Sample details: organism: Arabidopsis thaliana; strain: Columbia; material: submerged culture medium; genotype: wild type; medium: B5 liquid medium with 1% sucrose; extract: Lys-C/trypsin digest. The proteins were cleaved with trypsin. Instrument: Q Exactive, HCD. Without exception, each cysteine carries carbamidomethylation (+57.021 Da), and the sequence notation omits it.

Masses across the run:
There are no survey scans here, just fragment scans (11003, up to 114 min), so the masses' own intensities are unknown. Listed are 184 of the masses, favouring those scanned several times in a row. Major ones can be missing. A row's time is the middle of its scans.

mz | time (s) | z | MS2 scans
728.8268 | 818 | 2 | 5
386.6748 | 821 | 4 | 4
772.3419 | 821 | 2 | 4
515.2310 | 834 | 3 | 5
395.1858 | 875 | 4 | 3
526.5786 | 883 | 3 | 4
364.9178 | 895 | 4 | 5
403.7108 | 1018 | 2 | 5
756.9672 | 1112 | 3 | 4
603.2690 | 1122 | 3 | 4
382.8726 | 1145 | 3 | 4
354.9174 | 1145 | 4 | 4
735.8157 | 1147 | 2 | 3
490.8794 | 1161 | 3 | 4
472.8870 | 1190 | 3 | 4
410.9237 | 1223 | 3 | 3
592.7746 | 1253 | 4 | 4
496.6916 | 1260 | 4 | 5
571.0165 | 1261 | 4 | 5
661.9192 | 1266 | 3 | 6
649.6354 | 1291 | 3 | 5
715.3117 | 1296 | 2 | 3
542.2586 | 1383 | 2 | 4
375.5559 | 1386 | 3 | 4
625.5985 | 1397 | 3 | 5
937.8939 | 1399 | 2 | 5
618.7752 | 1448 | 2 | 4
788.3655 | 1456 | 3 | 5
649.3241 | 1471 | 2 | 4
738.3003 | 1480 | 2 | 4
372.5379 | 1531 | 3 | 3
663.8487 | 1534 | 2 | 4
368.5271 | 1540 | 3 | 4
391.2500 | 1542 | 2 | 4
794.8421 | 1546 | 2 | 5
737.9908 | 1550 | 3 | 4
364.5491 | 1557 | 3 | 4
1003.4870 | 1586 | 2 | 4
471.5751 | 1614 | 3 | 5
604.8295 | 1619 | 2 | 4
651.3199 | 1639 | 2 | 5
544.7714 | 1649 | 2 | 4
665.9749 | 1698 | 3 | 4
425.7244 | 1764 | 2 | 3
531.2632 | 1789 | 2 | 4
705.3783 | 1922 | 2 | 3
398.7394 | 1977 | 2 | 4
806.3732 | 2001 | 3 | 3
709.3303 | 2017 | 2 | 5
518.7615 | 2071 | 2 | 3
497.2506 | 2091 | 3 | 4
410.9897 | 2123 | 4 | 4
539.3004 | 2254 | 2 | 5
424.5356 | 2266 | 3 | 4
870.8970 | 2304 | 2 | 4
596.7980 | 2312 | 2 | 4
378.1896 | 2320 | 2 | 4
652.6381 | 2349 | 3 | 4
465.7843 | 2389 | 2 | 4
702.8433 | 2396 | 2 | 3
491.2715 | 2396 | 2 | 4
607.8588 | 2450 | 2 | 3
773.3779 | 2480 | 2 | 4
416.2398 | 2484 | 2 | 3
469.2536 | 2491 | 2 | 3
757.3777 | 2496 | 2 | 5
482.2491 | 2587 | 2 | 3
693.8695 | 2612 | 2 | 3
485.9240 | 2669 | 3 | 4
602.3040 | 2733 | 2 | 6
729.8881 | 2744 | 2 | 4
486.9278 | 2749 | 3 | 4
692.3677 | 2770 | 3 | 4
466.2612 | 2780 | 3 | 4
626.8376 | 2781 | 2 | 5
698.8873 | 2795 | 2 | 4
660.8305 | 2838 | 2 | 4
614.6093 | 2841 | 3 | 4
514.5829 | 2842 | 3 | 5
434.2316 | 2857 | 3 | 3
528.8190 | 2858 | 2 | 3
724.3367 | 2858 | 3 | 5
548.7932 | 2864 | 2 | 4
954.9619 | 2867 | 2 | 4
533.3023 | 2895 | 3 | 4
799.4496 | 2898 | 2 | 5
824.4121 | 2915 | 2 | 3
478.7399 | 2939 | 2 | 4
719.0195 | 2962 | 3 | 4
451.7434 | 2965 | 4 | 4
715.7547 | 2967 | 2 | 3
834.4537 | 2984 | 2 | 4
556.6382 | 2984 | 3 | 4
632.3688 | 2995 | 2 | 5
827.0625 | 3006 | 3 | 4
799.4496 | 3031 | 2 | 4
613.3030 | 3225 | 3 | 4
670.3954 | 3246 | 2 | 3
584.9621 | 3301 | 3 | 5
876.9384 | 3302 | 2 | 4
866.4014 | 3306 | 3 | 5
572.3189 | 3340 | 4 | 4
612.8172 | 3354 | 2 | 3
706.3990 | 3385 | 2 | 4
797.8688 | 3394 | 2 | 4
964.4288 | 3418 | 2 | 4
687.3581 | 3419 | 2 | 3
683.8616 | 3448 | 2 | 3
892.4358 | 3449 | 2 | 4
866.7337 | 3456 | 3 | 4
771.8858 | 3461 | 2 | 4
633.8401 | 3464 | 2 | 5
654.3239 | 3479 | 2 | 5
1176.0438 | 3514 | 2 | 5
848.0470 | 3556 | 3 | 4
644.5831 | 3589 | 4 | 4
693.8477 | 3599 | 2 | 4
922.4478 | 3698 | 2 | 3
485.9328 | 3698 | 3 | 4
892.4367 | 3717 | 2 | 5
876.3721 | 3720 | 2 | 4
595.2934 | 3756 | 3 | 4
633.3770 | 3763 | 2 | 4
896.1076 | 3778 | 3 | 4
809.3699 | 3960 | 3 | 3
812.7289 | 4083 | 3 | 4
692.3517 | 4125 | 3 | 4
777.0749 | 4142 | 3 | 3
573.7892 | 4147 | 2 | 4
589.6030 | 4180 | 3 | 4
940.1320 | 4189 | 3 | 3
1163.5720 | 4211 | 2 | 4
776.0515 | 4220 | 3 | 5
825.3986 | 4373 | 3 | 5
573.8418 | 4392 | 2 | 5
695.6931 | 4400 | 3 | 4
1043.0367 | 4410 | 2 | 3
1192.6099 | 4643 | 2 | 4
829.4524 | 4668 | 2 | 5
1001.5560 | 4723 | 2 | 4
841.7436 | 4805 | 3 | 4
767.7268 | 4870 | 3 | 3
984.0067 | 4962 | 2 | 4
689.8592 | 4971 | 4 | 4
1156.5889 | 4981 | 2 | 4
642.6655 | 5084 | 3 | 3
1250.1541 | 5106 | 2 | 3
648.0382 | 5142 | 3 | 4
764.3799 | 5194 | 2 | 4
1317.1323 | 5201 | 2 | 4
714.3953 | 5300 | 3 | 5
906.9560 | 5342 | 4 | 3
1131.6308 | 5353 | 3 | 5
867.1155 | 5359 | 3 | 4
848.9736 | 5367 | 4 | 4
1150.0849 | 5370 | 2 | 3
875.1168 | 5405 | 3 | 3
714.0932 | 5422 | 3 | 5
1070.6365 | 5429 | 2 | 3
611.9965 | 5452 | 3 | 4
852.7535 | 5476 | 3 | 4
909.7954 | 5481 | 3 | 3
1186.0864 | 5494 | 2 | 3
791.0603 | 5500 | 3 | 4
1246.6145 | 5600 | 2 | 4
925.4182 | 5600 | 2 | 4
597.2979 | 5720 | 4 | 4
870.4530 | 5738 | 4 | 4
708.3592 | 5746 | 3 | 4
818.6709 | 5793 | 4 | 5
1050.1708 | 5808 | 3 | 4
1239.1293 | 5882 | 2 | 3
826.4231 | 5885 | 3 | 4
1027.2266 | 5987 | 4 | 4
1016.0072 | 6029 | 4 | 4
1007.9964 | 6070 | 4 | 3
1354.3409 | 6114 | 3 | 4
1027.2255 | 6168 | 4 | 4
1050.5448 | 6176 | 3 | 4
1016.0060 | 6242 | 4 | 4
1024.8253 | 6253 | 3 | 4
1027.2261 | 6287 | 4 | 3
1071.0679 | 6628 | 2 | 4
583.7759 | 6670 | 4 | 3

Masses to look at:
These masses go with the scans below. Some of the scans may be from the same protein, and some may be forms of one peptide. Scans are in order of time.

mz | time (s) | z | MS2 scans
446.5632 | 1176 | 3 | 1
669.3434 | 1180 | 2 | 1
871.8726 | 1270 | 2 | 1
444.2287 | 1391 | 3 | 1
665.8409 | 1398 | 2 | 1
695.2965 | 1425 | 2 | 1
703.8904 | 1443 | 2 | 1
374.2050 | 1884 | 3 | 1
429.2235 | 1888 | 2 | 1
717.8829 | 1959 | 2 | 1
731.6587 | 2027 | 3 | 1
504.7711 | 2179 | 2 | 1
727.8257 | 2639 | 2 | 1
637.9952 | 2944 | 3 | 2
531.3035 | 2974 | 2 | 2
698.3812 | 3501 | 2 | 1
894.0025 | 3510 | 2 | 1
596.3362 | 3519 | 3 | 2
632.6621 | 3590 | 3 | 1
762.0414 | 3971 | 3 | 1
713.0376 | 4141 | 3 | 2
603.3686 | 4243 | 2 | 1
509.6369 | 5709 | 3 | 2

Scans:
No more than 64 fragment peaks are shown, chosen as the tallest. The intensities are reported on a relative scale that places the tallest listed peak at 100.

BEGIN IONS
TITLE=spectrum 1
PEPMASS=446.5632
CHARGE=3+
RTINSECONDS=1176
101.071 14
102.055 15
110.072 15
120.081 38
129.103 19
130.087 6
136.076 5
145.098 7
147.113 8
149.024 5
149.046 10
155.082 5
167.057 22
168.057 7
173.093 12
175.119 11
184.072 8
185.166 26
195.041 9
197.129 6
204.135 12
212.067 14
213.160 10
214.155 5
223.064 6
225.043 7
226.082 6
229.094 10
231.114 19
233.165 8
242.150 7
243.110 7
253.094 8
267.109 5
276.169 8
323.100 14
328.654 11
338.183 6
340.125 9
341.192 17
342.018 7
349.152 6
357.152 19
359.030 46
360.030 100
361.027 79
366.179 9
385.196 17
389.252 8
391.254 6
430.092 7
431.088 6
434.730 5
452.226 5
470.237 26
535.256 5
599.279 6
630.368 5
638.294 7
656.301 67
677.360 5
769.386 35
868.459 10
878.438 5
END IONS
Peak assignments: 101.071 [imm Q], 102.055 [imm E], 110.072 [imm H], 129.103 [y1-H2O], 130.087 [y1-NH3], 147.113 [y1], 204.135 [y2], 212.067 [b2-NH3], 229.094 [b2], 328.654 [y6^2], 340.125 [b3-NH3], 341.192 [y3], 357.152 [b3], 385.196 [y7^2], 434.730 [y8^2], 452.226 [b4-H2O], 470.237 [b4], 599.279 [y5], 638.294 [y6-H2O], 656.301 [y6], 769.386 [y7], 868.459 [b8]
Peptide candidates:
  NNQLVLGEEHGK - firm
Source protein: Jacalin-related lectin 20 (JAL20, O80998, Arabidopsis thaliana)

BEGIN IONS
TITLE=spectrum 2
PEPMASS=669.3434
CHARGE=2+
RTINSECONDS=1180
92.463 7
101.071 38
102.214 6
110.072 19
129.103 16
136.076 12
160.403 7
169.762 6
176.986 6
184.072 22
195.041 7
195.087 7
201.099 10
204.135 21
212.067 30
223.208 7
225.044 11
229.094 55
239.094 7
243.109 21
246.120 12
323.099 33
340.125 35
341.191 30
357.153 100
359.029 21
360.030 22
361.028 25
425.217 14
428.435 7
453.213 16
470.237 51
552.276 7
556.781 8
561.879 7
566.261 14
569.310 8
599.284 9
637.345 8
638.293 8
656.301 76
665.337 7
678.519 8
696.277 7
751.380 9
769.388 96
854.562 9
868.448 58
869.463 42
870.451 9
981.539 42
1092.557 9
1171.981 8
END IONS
The same neutral mass as scan 1, at another charge and at about the same time. Recurring here: scan 1's b3, b4, b8, y2, y3, y5, y6 and y7.
Peak assignments: 101.071 [imm Q], 110.072 [imm H], 129.103 [y1-H2O], 195.087 [internal HG], 201.099 [a2], 204.135 [y2], 212.067 [b2-NH3], 229.094 [b2], 243.109 [internal NQ], 340.125 [b3-NH3], 341.191 [y3], 357.153 [b3], 453.213 [b4-NH3], 470.237 [b4], 552.276 [b5-NH3], 569.310 [b5], 599.284 [y5], 638.293 [y6-H2O], 656.301 [y6], 751.380 [y7-H2O], 769.388 [y7], 868.448 [b8], 981.539 [y9]
Peptide candidates:
  NNQLVLGEEHGK - firm
Source protein: Jacalin-related lectin 20 (JAL20, O80998, Arabidopsis thaliana)

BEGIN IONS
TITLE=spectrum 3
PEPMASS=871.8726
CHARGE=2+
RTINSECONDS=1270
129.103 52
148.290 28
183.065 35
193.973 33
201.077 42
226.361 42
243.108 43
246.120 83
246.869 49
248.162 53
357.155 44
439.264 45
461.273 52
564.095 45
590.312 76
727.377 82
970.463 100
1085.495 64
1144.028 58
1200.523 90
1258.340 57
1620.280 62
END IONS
Peak assignments: 129.103 [y1-H2O], 243.108 [internal NQ], 248.162 [y2], 357.155 [b4], 461.273 [y4], 590.312 [y5], 727.377 [y6], 970.463 [y9], 1085.495 [y10], 1200.523 [y11]
Peptide candidates:
  GGNQWDDGADHENVTK - firm
Source protein: Jacalin-related lectin 20 (JAL20, O80998, Arabidopsis thaliana)

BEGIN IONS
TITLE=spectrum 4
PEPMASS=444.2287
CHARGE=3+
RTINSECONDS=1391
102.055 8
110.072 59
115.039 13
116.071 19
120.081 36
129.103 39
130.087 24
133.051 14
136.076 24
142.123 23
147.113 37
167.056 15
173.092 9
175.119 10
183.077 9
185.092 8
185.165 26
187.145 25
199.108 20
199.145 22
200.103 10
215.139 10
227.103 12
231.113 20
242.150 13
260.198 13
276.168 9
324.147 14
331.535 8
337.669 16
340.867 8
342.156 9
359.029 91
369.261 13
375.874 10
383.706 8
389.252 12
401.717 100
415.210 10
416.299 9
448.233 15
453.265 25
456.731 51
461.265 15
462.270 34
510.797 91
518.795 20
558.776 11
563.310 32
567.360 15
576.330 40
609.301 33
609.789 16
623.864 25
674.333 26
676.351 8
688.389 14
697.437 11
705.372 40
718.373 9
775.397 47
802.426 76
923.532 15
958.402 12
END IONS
Peak assignments: 110.072 [imm H], 120.081 [imm F], 129.103 [y1-H2O], 130.087 [y1-NH3], 147.113 [y1], 187.145 [a2], 215.139 [b2], 260.198 [y2], 342.156 [internal GFH], 456.731 [y9^2], 558.776 [y11^2], 609.301 [y12^2], 718.373 [y7], 775.397 [y8]
Peptide candidates:
  ITGFHGSADANLK - firm
Source protein: Jacalin-related lectin 20 (JAL20, O80998, Arabidopsis thaliana)

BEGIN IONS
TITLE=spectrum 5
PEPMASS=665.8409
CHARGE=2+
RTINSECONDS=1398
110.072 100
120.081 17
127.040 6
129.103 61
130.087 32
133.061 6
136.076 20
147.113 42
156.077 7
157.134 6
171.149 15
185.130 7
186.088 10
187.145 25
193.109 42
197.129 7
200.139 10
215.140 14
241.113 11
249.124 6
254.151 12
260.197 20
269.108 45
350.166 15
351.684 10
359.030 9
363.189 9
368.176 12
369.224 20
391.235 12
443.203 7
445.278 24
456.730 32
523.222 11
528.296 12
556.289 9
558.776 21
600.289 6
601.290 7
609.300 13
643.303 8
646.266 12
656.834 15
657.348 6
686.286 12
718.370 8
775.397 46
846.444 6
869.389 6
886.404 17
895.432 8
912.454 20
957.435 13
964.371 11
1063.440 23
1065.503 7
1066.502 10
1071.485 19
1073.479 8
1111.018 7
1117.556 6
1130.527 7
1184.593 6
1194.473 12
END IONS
Same neutral mass as scan 4, in a different charge state and at about the same time. The peaks in common include scan 4's b2, y1, y2, y7, y8, y9^2, y11^2 and y12^2.
Peak assignments: 110.072 [imm H], 120.081 [imm F], 129.103 [y1-H2O], 130.087 [y1-NH3], 147.113 [y1], 186.088 [internal AN], 187.145 [a2], 197.129 [b2-H2O], 215.140 [b2], 254.151 [b3-H2O], 260.197 [y2], 443.203 [internal TGFH], 445.278 [y4], 456.730 [y9^2], 528.296 [a5], 556.289 [b5], 558.776 [y11^2], 600.289 [y12-H2O^2], 609.300 [y12^2], 656.834 [precursor-H2O^2], 718.370 [y7], 775.397 [y8], 886.404 [b9], 895.432 [y9-NH3], 912.454 [y9], 957.435 [b10], 1071.485 [b11]
Peptide candidates:
  ITGFHGSADANLK - firm
Source protein: Jacalin-related lectin 20 (JAL20, O80998, Arabidopsis thaliana)

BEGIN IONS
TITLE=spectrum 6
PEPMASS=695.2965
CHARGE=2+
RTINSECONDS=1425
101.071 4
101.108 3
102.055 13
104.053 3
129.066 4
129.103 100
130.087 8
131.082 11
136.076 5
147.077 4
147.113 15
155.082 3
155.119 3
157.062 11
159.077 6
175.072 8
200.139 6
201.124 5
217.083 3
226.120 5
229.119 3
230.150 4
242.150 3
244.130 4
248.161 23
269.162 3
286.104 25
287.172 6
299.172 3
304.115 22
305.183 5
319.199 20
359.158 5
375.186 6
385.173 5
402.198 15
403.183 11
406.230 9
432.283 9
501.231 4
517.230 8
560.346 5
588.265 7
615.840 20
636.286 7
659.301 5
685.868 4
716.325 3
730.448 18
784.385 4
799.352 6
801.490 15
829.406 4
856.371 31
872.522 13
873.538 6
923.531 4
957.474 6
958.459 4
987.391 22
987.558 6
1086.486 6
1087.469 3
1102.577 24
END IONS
Peak assignments: 101.108 [imm K], 102.055 [imm E], 104.053 [imm M], 129.103 [y1-H2O], 130.087 [y1-NH3], 136.076 [imm Y], 147.077 [a2], 147.113 [y1], 157.062 [b2-H2O], 175.072 [b2], 230.150 [y2-H2O], 248.161 [y2], 286.104 [b3-H2O], 287.172 [y3-H2O], 304.115 [b3], 305.183 [y3], 375.186 [a4], 385.173 [b4-H2O], 403.183 [b4], 406.230 [y4], 636.286 [y6], 799.352 [y7], 856.371 [y8], 1086.486 [y10]
Peptide candidates:
  SSEVMGYDDTGTK - firm
Source protein: Jacalin-related lectin 20 (JAL20, O80998, Arabidopsis thaliana)

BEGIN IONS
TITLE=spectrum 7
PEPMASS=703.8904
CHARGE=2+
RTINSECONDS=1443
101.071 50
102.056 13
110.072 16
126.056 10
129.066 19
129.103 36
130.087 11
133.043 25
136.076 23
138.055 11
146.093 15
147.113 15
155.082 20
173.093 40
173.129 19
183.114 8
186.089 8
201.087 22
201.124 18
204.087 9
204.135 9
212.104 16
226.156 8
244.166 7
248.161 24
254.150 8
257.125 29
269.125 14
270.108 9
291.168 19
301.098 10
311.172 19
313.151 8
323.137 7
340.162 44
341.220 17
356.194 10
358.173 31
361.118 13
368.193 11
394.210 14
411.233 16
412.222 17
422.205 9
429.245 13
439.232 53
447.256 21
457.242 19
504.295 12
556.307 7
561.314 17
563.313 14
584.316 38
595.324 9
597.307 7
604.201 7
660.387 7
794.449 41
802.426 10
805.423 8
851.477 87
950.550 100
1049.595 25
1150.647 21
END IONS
Peak assignments: 101.071 [a2], 110.072 [imm H], 129.066 [b2], 129.103 [y1-H2O], 130.087 [y1-NH3], 147.113 [y1], 155.082 [internal GP], 173.129 [internal TV-CO], 183.114 [internal TV-H2O], 186.089 [internal GQ], 201.124 [internal TV], 204.135 [y2], 254.150 [internal VGP], 257.125 [b3], 291.168 [y3], 340.162 [b4-H2O], 358.173 [b4], 429.245 [y5-H2O], 439.232 [b5-H2O], 447.256 [y5], 457.242 [b5], 504.295 [internal PIHGV], 556.307 [b6], 584.316 [y6], 595.324 [b7-H2O], 794.449 [y8], 851.477 [y9], 950.550 [y10], 1150.647 [y12]
Peptide candidates:
  AGQTVVGPIHGVSGK - firm
Source protein: Jacalin-related lectin 20 (JAL20, O80998, Arabidopsis thaliana)

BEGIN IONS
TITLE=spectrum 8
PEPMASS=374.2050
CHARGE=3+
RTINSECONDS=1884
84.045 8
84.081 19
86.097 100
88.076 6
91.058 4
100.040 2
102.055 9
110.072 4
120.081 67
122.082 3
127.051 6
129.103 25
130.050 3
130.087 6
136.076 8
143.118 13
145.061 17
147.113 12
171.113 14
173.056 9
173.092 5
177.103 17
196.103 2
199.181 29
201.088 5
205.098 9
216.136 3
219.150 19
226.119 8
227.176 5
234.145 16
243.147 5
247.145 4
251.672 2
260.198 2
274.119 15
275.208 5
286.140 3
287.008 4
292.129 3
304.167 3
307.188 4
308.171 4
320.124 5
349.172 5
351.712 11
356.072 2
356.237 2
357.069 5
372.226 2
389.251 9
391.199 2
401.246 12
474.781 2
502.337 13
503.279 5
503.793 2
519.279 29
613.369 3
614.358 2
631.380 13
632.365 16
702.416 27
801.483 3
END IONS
Peak assignments: 84.081 [imm K-NH3], 120.081 [imm F], 145.061 [a2], 173.056 [b2], 292.129 [a3], 320.124 [b3], 351.712 [y5^2], 401.246 [y6^2], 474.781 [y7^2], 702.416 [y5], 801.483 [y6]
Peptide candidates:
  GDFVKGRWR - good
Source protein: Histone-lysine N-methyltransferase ATXR3 (LOC107799314, A0A1S4AMJ9, Nicotiana tabacum)

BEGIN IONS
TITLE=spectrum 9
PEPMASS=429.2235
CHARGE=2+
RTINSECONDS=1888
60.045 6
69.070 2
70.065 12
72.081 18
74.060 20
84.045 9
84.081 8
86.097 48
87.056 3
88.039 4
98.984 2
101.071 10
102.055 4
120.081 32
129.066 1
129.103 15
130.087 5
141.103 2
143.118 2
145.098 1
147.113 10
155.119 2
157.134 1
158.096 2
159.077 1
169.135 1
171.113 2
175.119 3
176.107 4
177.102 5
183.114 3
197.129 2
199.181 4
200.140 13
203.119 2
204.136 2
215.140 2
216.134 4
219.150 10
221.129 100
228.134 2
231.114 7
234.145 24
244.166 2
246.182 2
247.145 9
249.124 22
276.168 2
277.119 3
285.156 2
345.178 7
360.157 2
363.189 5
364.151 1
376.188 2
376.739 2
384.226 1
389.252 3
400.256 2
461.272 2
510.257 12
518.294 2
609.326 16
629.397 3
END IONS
Peak assignments: 60.045 [imm S], 72.081 [imm V], 74.060 [a1], 84.045 [imm E-H2O], 84.081 [imm K-NH3], 102.055 [imm E], 120.081 [imm F], 129.103 [y1-H2O], 130.087 [y1-NH3], 147.113 [y1], 216.134 [y2-H2O], 219.150 [internal FV-CO], 221.129 [a2], 231.114 [b2-H2O], 234.145 [y2], 247.145 [internal FV], 249.124 [b2], 277.119 [internal FE], 345.178 [y3-H2O], 363.189 [y3], 364.151 [internal FES], 376.188 [internal VFE], 510.257 [y4], 609.326 [y5]
Peptide candidates:
  TFVFESK - firm
Source protein: Jacalin-related lectin 20 (JAL20, O80998, Arabidopsis thaliana)

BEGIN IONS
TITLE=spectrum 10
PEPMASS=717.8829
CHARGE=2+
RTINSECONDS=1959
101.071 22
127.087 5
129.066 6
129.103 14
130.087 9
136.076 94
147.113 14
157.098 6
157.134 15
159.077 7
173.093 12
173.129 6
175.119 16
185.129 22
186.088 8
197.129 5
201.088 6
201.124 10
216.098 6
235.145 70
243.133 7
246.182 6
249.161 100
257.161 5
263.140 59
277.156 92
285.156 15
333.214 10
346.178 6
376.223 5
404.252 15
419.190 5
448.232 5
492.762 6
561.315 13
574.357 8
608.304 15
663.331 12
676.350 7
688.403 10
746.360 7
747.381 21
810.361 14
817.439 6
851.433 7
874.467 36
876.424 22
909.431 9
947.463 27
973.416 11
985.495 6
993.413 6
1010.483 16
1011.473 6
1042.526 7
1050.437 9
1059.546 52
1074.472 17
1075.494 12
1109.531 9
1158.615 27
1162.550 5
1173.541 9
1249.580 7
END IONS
Peak assignments: 101.071 [imm Q], 129.103 [y1-H2O], 130.087 [y1-NH3], 136.076 [imm Y], 147.113 [y1], 157.098 [internal VG], 159.077 [internal AS], 186.088 [internal GQ], 235.145 [internal YV-CO], 246.182 [y2], 249.161 [a2], 263.140 [internal YV], 277.156 [b2], 285.156 [internal VGQ], 333.214 [y3], 376.223 [b3], 404.252 [y4], 492.762 [y10-H2O^2], 574.357 [y6], 688.403 [y7], 817.439 [y8], 874.467 [y9], 985.495 [y10-NH3], 1042.526 [y11-NH3], 1059.546 [y11], 1158.615 [y12]
Peptide candidates:
  IYVGQGENGIASVK - firm
Source protein: Jacalin-related lectin 20 (JAL20, O80998, Arabidopsis thaliana)
Likely also present: LASSQAEADTWVR, 2+, precursor 717.35. Ions: 175.119 [y1], 185.129 [b2], 561.315 [y4], 747.381 [y6], 876.424 [y7], 947.463 [y8], 1162.550 [y10], 1249.580 [y11]

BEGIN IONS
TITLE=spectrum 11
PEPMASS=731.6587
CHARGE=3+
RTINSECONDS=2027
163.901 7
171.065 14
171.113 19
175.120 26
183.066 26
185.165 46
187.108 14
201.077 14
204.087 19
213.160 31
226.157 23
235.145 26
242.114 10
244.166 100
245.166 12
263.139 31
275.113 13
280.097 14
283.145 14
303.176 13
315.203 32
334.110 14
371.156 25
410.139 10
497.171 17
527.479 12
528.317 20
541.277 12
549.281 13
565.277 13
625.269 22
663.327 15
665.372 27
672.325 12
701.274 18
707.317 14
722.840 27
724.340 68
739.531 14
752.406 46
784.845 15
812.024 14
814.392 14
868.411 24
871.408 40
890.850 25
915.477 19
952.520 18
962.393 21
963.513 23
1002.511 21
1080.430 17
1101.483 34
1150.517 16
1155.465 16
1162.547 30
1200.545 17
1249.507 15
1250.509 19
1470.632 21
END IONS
Peak assignments: 226.157 [y2-H2O], 244.166 [y2], 315.203 [y3], 334.110 [internal SDM], 410.139 [internal DMY], 497.171 [internal SDMY], 528.317 [y5], 625.269 [b5], 665.372 [y6], 707.317 [b6-NH3], 724.340 [b6], 752.406 [y7], 784.845 [y13^2], 871.408 [b7], 915.477 [y8], 1002.511 [y9], 1162.547 [y10]
Peptide candidates:
  KSDMYVFCCSYSHNVAPK - firm
Source protein: Guanosine nucleotide diphosphate dissociation inhibitor 1 (GDI1, Q96254, Arabidopsis thaliana) (or a close relative)

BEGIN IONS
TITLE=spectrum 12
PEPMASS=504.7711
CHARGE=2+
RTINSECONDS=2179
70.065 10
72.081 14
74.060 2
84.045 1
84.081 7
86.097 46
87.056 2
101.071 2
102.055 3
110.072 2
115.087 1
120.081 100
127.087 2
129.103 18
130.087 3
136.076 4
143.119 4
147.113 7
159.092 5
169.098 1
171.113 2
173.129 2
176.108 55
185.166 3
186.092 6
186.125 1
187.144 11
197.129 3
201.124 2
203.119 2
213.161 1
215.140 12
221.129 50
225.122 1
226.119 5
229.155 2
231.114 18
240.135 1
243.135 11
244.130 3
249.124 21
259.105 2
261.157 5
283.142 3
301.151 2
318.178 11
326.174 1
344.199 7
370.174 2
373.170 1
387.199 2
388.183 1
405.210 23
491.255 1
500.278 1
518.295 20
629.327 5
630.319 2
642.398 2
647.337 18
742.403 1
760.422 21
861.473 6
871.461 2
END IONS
Peak assignments: 74.060 [imm T], 84.045 [imm E-H2O], 84.081 [imm K-NH3], 86.097 [imm L/I], 87.056 [imm N], 102.055 [imm E], 120.081 [imm F], 129.103 [y1-H2O], 130.087 [y1-NH3], 147.113 [y1], 173.129 [internal IS-CO], 187.144 [internal TL-CO], 197.129 [internal TL-H2O], 201.124 [internal IS], 215.140 [internal TL], 221.129 [a2], 225.122 [internal LE-H2O], 231.114 [b2-H2O], 243.135 [internal LE], 244.130 [y2-NH3], 249.124 [b2], 259.105 [internal SGN], 261.157 [y2], 301.151 [y3-NH3], 318.178 [y3], 344.199 [b3-H2O], 387.199 [y4-H2O], 388.183 [y4-NH3], 405.210 [y4], 491.255 [b4], 518.295 [y5], 629.327 [y6-H2O], 647.337 [y6], 760.422 [y7], 861.473 [y8]
Peptide candidates:
  FTLEISGNK - firm
Source protein: Jacalin-related lectin 20 (JAL20, O80998, Arabidopsis thaliana)

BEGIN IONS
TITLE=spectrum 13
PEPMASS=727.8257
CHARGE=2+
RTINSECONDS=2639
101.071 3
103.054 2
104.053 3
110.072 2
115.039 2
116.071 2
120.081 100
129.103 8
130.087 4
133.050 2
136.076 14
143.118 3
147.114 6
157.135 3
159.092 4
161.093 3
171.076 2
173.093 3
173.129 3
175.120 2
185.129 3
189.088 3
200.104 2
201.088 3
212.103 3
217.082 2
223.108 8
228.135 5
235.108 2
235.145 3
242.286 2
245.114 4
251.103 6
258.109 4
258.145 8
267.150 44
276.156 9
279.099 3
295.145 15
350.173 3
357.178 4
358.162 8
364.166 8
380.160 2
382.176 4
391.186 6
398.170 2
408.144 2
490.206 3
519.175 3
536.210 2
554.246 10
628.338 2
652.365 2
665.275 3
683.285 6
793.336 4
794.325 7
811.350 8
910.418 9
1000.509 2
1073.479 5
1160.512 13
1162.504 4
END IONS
Peak assignments: 101.071 [imm Q], 120.081 [imm F], 129.103 [y1-H2O], 130.087 [y1-NH3], 136.076 [imm Y], 147.114 [y1], 223.108 [internal SY-CO], 228.135 [internal VQ], 235.108 [internal FS], 251.103 [internal SY], 258.109 [internal QE], 258.145 [y2-H2O], 267.150 [a2], 276.156 [y2], 279.099 [internal YD], 295.145 [b2], 350.173 [internal SYV], 357.178 [internal VQE], 364.166 [b3-H2O], 380.160 [internal FSY-H2O], 382.176 [b3], 391.186 [y3], 398.170 [internal FSY], 408.144 [internal EYD], 554.246 [y4], 665.275 [y5-H2O], 683.285 [y5], 793.336 [y6-H2O], 794.325 [y6-NH3], 811.350 [y6], 910.418 [y7], 1073.479 [y8], 1160.512 [y9]
Peptide candidates:
  FFSYVQEYDEK - firm
Source protein: Guanosine nucleotide diphosphate dissociation inhibitor 1 (GDI1, Q96254, Arabidopsis thaliana)

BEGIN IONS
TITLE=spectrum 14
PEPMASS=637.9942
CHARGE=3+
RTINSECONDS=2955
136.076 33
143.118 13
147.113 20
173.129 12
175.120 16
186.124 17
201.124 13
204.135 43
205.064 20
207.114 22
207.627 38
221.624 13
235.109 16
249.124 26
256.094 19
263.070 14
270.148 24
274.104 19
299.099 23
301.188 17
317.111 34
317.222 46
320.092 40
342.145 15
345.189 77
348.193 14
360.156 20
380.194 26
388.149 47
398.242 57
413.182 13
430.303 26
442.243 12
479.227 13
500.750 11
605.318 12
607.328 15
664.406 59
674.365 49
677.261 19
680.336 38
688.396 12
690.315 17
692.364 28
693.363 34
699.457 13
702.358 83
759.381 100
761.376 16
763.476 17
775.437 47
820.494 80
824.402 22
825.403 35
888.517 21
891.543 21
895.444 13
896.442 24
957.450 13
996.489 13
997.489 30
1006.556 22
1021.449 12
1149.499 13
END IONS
Peak assignments: 136.076 [imm Y], 147.113 [y1], 186.124 [y2-H2O], 204.135 [y2], 205.064 [internal GM[Oxidation]], 207.114 [internal SF-CO], 221.624 [b4^2], 235.109 [internal SF], 263.070 [internal M[Oxidation]D], 270.148 [b5^2], 317.222 [y3], 320.092 [internal GM[Oxidation]D], 345.189 [b3], 348.193 [internal SFI], 380.194 [b7^2], 430.303 [y4], 442.243 [b4], 664.406 [y6], 674.365 [a6], 677.261 [internal PPYGM[Oxidation]D], 702.358 [b6], 759.381 [b7], 763.476 [y7], 820.494 [y8], 891.543 [y9], 957.450 [b9-CH4SO], 1006.556 [y10], 1021.449 [b9], 1149.499 [b11]
Peptide candidates:
  RTSPPYGM[Oxidation]DAGVSFILGK - firm
Source protein: Jacalin-related lectin 20 (JAL20, O80998, Arabidopsis thaliana)

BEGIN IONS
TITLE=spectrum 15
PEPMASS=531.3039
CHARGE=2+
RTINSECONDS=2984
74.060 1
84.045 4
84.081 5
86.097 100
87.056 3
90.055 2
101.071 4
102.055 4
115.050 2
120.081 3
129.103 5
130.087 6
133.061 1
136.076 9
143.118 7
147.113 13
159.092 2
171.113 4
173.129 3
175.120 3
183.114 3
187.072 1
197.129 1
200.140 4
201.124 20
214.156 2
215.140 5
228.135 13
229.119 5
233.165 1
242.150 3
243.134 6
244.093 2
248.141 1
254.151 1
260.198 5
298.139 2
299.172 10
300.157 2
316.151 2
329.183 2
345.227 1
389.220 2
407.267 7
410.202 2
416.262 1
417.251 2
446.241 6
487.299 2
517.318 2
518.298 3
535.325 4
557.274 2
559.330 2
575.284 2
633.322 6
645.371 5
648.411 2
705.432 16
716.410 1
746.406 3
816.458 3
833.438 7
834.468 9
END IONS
Peak assignments: 84.045 [imm E-H2O], 84.081 [imm K-NH3], 86.097 [imm L/I], 87.056 [a2], 101.071 [imm Q], 102.055 [imm E], 115.050 [b2], 120.081 [imm F], 129.103 [y1-H2O], 130.087 [y1-NH3], 143.118 [internal GL-CO], 147.113 [y1], 171.113 [internal GL], 187.072 [internal EG], 200.140 [a3], 214.156 [internal IQ-CO], 215.140 [internal LE-CO], 228.135 [b3], 242.150 [internal IQ], 243.134 [internal LE], 260.198 [y2], 299.172 [internal GIQ], 300.157 [internal GLE], 389.220 [internal IQF], 407.267 [y3], 446.241 [internal GIQF], 517.318 [y4-H2O], 518.298 [y4-NH3], 535.325 [y4], 648.411 [y5], 705.432 [y6], 816.458 [y7-H2O], 834.468 [y7]
Peptide candidates:
  GGLEGIQFIK - firm
Source protein: Jacalin-related lectin 20 (JAL20, O80998, Arabidopsis thaliana) (or a close relative)

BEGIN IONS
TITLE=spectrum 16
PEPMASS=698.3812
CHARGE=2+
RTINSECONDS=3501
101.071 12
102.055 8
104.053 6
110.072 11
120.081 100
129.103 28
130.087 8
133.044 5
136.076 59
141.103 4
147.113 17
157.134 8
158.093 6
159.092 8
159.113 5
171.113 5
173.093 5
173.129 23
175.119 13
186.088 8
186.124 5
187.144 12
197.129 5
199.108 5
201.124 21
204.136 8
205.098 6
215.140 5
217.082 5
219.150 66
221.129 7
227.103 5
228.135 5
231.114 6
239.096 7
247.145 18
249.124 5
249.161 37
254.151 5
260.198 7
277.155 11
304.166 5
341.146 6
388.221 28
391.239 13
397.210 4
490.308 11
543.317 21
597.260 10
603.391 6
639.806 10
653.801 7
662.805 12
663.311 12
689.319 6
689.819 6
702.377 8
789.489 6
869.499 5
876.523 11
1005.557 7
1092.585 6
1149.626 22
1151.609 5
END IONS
Peak assignments: 102.055 [imm E], 104.053 [imm M], 120.081 [imm F], 129.103 [y1-H2O], 130.087 [y1-NH3], 147.113 [y1], 219.150 [a2], 247.145 [b2], 260.198 [y2], 304.166 [b3], 391.239 [y3], 490.308 [y4], 603.391 [y5], 789.489 [y7], 876.523 [y8], 1005.557 [y9], 1092.585 [y10], 1149.626 [y11]
Peptide candidates:
  VFGSESSVIVMLK - firm
Source protein: Jacalin-related lectin 20 (JAL20, O80998, Arabidopsis thaliana)

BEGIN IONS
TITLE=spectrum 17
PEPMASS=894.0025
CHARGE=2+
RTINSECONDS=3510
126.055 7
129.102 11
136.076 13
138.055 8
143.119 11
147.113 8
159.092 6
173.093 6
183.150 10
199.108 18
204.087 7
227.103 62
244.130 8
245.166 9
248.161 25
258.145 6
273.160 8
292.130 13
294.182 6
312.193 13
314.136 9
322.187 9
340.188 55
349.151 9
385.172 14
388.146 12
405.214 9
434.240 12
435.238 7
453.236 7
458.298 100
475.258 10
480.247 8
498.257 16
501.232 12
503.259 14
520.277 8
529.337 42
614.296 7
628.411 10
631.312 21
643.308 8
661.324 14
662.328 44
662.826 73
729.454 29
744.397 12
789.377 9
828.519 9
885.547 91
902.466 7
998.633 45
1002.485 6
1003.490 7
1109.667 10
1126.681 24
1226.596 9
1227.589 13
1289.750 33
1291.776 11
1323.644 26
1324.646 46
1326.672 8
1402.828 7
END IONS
Peak assignments: 129.102 [y1-H2O], 136.076 [imm Y], 147.113 [y1], 199.108 [internal PE-CO], 227.103 [internal PE], 248.161 [y2], 258.145 [internal GVT], 292.130 [internal YQ], 294.182 [internal PIT-H2O], 312.193 [internal PIT], 314.136 [internal SPE], 340.188 [internal PEL], 385.172 [b4], 405.214 [internal LYQ], 458.298 [y4], 480.247 [b5-H2O], 498.257 [b5], 529.337 [y5], 628.411 [y6], 631.312 [internal PELYQ], 643.308 [b6-H2O], 661.324 [b6], 729.454 [y7], 744.397 [internal PELYQI], 789.377 [b7], 828.519 [y8], 885.547 [y9], 902.466 [b8], 998.633 [y10], 1109.667 [y11-NH3], 1126.681 [y11], 1289.750 [y12], 1402.828 [y13]
Peptide candidates:
  ASPELYQIGVTVAPITK - firm
Source protein: Jacalin-related lectin 20 (JAL20, O80998, Arabidopsis thaliana)

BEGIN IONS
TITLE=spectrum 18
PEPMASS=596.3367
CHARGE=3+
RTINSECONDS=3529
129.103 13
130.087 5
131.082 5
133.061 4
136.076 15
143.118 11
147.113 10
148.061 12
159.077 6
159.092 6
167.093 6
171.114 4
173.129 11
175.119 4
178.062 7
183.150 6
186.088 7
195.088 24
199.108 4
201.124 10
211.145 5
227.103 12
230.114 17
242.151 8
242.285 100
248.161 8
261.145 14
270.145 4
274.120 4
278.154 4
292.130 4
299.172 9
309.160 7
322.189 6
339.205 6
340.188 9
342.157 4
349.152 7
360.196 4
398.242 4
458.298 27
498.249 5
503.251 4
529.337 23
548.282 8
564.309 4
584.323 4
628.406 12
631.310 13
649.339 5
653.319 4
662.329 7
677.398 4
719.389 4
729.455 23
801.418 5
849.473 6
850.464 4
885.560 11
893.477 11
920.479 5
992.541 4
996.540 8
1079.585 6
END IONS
The same neutral mass as scan 17, in a different charge state and at about the same time. The peaks in common include scan 17's y1, y2, y4, y5, y6 and y7.
Peak assignments: 129.103 [y1-H2O], 130.087 [y1-NH3], 131.082 [a2], 136.076 [imm Y], 147.113 [y1], 159.077 [b2], 248.161 [y2], 299.172 [internal QIG], 340.188 [internal PEL], 398.242 [internal QIGV], 458.298 [y4], 503.251 [internal PELY], 529.337 [y5], 628.406 [y6], 631.310 [internal PELYQ], 729.455 [y7], 849.473 [y16-H2O^2]
Peptide candidates:
  ASPELYQIGVTVAPITK - firm
Source protein: Jacalin-related lectin 20 (JAL20, O80998, Arabidopsis thaliana)

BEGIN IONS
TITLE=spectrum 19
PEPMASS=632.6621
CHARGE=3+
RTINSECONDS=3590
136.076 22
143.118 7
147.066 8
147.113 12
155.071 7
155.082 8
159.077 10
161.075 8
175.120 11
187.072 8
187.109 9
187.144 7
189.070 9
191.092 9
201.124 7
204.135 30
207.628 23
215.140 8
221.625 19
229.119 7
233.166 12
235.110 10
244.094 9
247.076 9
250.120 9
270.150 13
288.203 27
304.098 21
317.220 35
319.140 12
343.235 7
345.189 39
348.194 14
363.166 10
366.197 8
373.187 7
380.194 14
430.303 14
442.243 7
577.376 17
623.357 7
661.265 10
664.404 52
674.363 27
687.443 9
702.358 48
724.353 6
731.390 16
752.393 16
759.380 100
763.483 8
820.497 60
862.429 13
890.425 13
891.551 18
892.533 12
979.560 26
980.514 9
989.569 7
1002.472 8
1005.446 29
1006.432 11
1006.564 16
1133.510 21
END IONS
Compared with scan 14, the neutral mass is about 16.00 Da lighter. Shared peaks include scan 14's y1, y2, y3, y4, y6, y7, y8 and y10. Moved by the same mass: scan 14's b9 to 1005.446, b11 to 1133.510.
Peak assignments: 136.076 [imm Y], 147.113 [y1], 159.077 [internal DA-CO], 161.075 [internal GM-CO], 187.072 [internal DA], 187.109 [y2-NH3], 189.070 [internal GM], 204.135 [y2], 221.625 [b4^2], 235.110 [internal SF], 244.094 [internal DAG], 247.076 [internal MD], 270.150 [b5^2], 304.098 [internal GMD], 317.220 [y3], 345.189 [b3], 348.194 [internal SFI], 380.194 [b7^2], 430.303 [y4], 442.243 [b4], 577.376 [y5], 661.265 [internal PPYGMD], 664.404 [y6], 674.363 [a6], 702.358 [b6], 731.390 [a7], 759.380 [b7], 763.483 [y7], 820.497 [y8], 862.429 [a8], 890.425 [b8], 1005.446 [b9], 1006.564 [y10], 1133.510 [b11]
Peptide candidates:
  RTSPPYGMDAGVSFILGK - firm
Source protein: Jacalin-related lectin 20 (JAL20, O80998, Arabidopsis thaliana)

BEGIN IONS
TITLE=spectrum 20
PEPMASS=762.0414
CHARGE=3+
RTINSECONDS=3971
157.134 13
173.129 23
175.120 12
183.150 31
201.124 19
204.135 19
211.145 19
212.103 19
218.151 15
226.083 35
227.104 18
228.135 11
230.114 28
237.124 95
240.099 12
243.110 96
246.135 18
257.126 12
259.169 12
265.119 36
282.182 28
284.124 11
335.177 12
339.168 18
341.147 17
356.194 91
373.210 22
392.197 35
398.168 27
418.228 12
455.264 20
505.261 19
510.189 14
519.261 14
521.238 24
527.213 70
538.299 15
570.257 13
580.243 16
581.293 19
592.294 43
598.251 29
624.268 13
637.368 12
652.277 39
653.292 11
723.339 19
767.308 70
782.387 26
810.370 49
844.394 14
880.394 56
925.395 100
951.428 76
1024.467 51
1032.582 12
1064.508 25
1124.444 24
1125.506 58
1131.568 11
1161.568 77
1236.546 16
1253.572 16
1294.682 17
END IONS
Peak assignments: 201.124 [y2-NH3], 218.151 [y2], 226.083 [b2-NH3], 243.110 [b2], 339.168 [b3-NH3], 356.194 [b3], 418.228 [y4], 455.264 [b4], 505.261 [y5], 592.294 [y6], 637.368 [b6-H2O], 723.339 [y7], 810.370 [y8], 925.395 [y9], 1024.467 [y10], 1125.506 [y11], 1236.546 [y12-NH3], 1253.572 [y12]
Peptide candidates:
  NQLVSLFTQQTVDSMSSAEAK - firm
Source protein: Flagellar protein FliL (PSPTO_5230, Q87UR6, Pseudomonas syringae)
Likely also present: TYFDAPEGNEPLALDMEGMGK, 3+, precursor 762.34. Ions: 204.135 [y2], 265.119 [b2], 335.177 [y3], 392.197 [y4], 521.238 [y5], 527.213 [b4], 598.251 [b5], 652.277 [y6], 767.308 [y7], 880.394 [y8], 951.428 [y9], 1064.508 [y10], 1161.568 [y11]

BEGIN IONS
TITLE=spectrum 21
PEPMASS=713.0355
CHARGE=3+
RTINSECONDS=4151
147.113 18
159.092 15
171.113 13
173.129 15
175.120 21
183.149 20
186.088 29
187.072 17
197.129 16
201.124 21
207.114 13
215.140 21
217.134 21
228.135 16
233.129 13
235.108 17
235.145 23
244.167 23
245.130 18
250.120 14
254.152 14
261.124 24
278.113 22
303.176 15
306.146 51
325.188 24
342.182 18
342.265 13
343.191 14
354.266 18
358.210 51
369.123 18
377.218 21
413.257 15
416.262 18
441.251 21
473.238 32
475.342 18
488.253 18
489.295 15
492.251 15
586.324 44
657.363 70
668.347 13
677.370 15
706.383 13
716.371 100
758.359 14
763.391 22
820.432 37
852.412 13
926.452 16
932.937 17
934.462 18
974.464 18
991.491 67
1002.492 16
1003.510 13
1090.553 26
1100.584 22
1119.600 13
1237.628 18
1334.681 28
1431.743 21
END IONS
Peak assignments: 147.113 [y1], 173.129 [internal SL-CO], 197.129 [internal LT-H2O], 201.124 [internal SL], 207.114 [internal AY-CO], 215.140 [internal LT], 217.134 [internal PF-CO], 235.108 [internal AY], 244.167 [y2], 245.130 [internal PF], 250.120 [internal NY-CO], 278.113 [internal NY], 306.146 [b3], 342.182 [internal PPF], 358.210 [y4], 441.251 [internal PPFV], 473.238 [y5], 492.251 [b5], 586.324 [y6], 657.363 [y7], 706.383 [b7], 716.371 [y14^2], 820.432 [y8], 934.462 [y9], 974.464 [y10-NH3], 991.491 [y10], 1090.553 [y11], 1237.628 [y12], 1334.681 [y13], 1431.743 [y14]
Peptide candidates:
  AAYVSLTPPFVGNYALDGGPK - firm
Source protein: Flagellar protein FliL (PSPTO_5230, Q87UR6, Pseudomonas syringae)

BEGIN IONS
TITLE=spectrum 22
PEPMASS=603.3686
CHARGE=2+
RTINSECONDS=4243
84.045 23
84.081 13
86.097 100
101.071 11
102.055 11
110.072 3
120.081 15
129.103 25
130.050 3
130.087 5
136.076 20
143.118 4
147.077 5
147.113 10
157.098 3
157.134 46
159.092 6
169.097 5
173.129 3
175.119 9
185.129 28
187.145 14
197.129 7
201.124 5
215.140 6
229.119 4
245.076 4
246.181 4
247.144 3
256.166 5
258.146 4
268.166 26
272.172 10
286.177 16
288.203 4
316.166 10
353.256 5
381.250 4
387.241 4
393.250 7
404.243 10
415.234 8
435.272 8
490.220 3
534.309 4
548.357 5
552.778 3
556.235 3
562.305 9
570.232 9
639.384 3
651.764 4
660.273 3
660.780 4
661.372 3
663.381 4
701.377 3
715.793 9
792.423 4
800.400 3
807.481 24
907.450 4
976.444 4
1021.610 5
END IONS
Peak assignments: 84.081 [imm K-NH3], 86.097 [imm L/I], 120.081 [imm F], 129.103 [y1-H2O], 130.087 [y1-NH3], 147.113 [y1], 157.134 [a2], 169.097 [internal PA], 185.129 [b2], 187.145 [internal IT-CO], 197.129 [internal IT-H2O], 215.140 [internal IT], 246.181 [y2], 247.144 [internal FV], 268.166 [b3-H2O], 286.177 [b3], 316.166 [internal PAF], 381.250 [b4-H2O], 393.250 [y3], 404.243 [y7^2], 415.234 [internal PAFV], 562.305 [internal PAFVF], 639.384 [y5], 661.372 [internal PAFVFV], 807.481 [y7], 1021.610 [y9]
Peptide candidates:
  AITLPAFVFVK - firm
Source protein: Thioredoxin H7 (TRX7, Q9XIF4, Arabidopsis thaliana)
Likely also present: WQSIGSELDEDLFIR, 3+, precursor 603.30. Ions: 175.119 [y1], 288.203 [y2], 435.272 [y3], 548.357 [y4], 663.381 [y5], 792.423 [y6], 907.450 [y7]

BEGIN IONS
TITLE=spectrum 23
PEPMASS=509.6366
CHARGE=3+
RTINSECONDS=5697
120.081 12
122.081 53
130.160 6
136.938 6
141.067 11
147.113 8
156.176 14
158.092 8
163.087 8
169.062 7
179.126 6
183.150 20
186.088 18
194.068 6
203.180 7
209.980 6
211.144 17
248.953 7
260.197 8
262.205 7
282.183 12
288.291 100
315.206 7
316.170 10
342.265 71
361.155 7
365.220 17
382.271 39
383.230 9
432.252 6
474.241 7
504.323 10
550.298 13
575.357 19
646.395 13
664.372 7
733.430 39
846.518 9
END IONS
Peak assignments: 147.113 [y1], 158.092 [a2], 169.062 [b2-NH3], 186.088 [b2], 260.197 [y2], 282.183 [internal PLA], 316.170 [internal AML], 361.155 [internal SAAM], 383.230 [internal PLAT], 504.323 [y4], 550.298 [b6-H2O], 575.357 [y5], 646.395 [y6], 664.372 [b7-NH3], 733.430 [y7], 846.518 [y8]
Peptide candidates:
  ANPLATILSAAMLLK - firm
Source protein: 3-isopropylmalate dehydrogenase 3, chloroplastic (IMDH3, Q9SA14, Arabidopsis thaliana) (or a close relative)

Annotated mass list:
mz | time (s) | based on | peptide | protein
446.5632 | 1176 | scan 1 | NNQLVLGEEHGK | JAL20
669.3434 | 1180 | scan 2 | NNQLVLGEEHGK | JAL20
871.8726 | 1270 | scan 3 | GGNQWDDGADHENVTK | JAL20
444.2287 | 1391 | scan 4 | ITGFHGSADANLK | JAL20
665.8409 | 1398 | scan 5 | ITGFHGSADANLK | JAL20
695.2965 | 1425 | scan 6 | SSEVMGYDDTGTK | JAL20
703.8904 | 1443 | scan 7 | AGQTVVGPIHGVSGK | JAL20
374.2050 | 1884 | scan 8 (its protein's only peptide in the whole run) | GDFVKGRWR | Histone-lysine N-methyltransferase ATXR3 (A0A1S4AMJ9) (rests on one peptide)
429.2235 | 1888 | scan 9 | TFVFESK | JAL20
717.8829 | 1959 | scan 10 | IYVGQGENGIASVK | JAL20
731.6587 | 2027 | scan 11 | KSDMYVFCCSYSHNVAPK | GDI1 (or a close relative)
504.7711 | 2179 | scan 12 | FTLEISGNK | JAL20
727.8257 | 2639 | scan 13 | FFSYVQEYDEK | GDI1
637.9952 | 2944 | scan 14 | RTSPPYGM[Oxidation]DAGVSFILGK | JAL20
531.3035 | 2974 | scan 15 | GGLEGIQFIK | JAL20 (or a close relative)
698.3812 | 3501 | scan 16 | VFGSESSVIVMLK | JAL20
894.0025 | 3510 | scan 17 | ASPELYQIGVTVAPITK | JAL20
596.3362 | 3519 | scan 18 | ASPELYQIGVTVAPITK | JAL20
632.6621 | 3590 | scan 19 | RTSPPYGMDAGVSFILGK | JAL20
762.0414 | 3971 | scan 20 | NQLVSLFTQQTVDSMSSAEAK | Flagellar protein FliL (Q87UR6)
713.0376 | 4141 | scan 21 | AAYVSLTPPFVGNYALDGGPK | Flagellar protein FliL (Q87UR6)
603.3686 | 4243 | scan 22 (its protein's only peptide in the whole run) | AITLPAFVFVK | TRX7 (rests on one peptide)
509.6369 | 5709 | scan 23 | ANPLATILSAAMLLK | IMDH3 (or a close relative)

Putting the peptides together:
- Scans 1, 2, 3, 4, 5, 6, 7, 9, 10, 12, 14, 15, 16, 17, 18 and 19: 12 peptides of Jacalin-related lectin 20 (JAL20, O80998, Arabidopsis thaliana). These scans cover residues 12-27, 32-41, 47-61, 102-136, 264-270, 328-341, 347-358, 386-398, 404-421 and 433-449 of its 449 residues. 1 of the peptides could also come from a close relative.
- Scans 11 and 13: 2 peptides of Guanosine nucleotide diphosphate dissociation inhibitor 1 (GDI1, Q96254, Arabidopsis thaliana). These scans cover residues 142-152 and 330-347 of its 445 residues. 1 of the peptides could also come from a close relative.
- Scans 20 and 21: 2 peptides of Flagellar protein FliL (PSPTO_5230, Q87UR6, Pseudomonas syringae). These scans cover residues 30-50 and 80-100 of its 135 residues.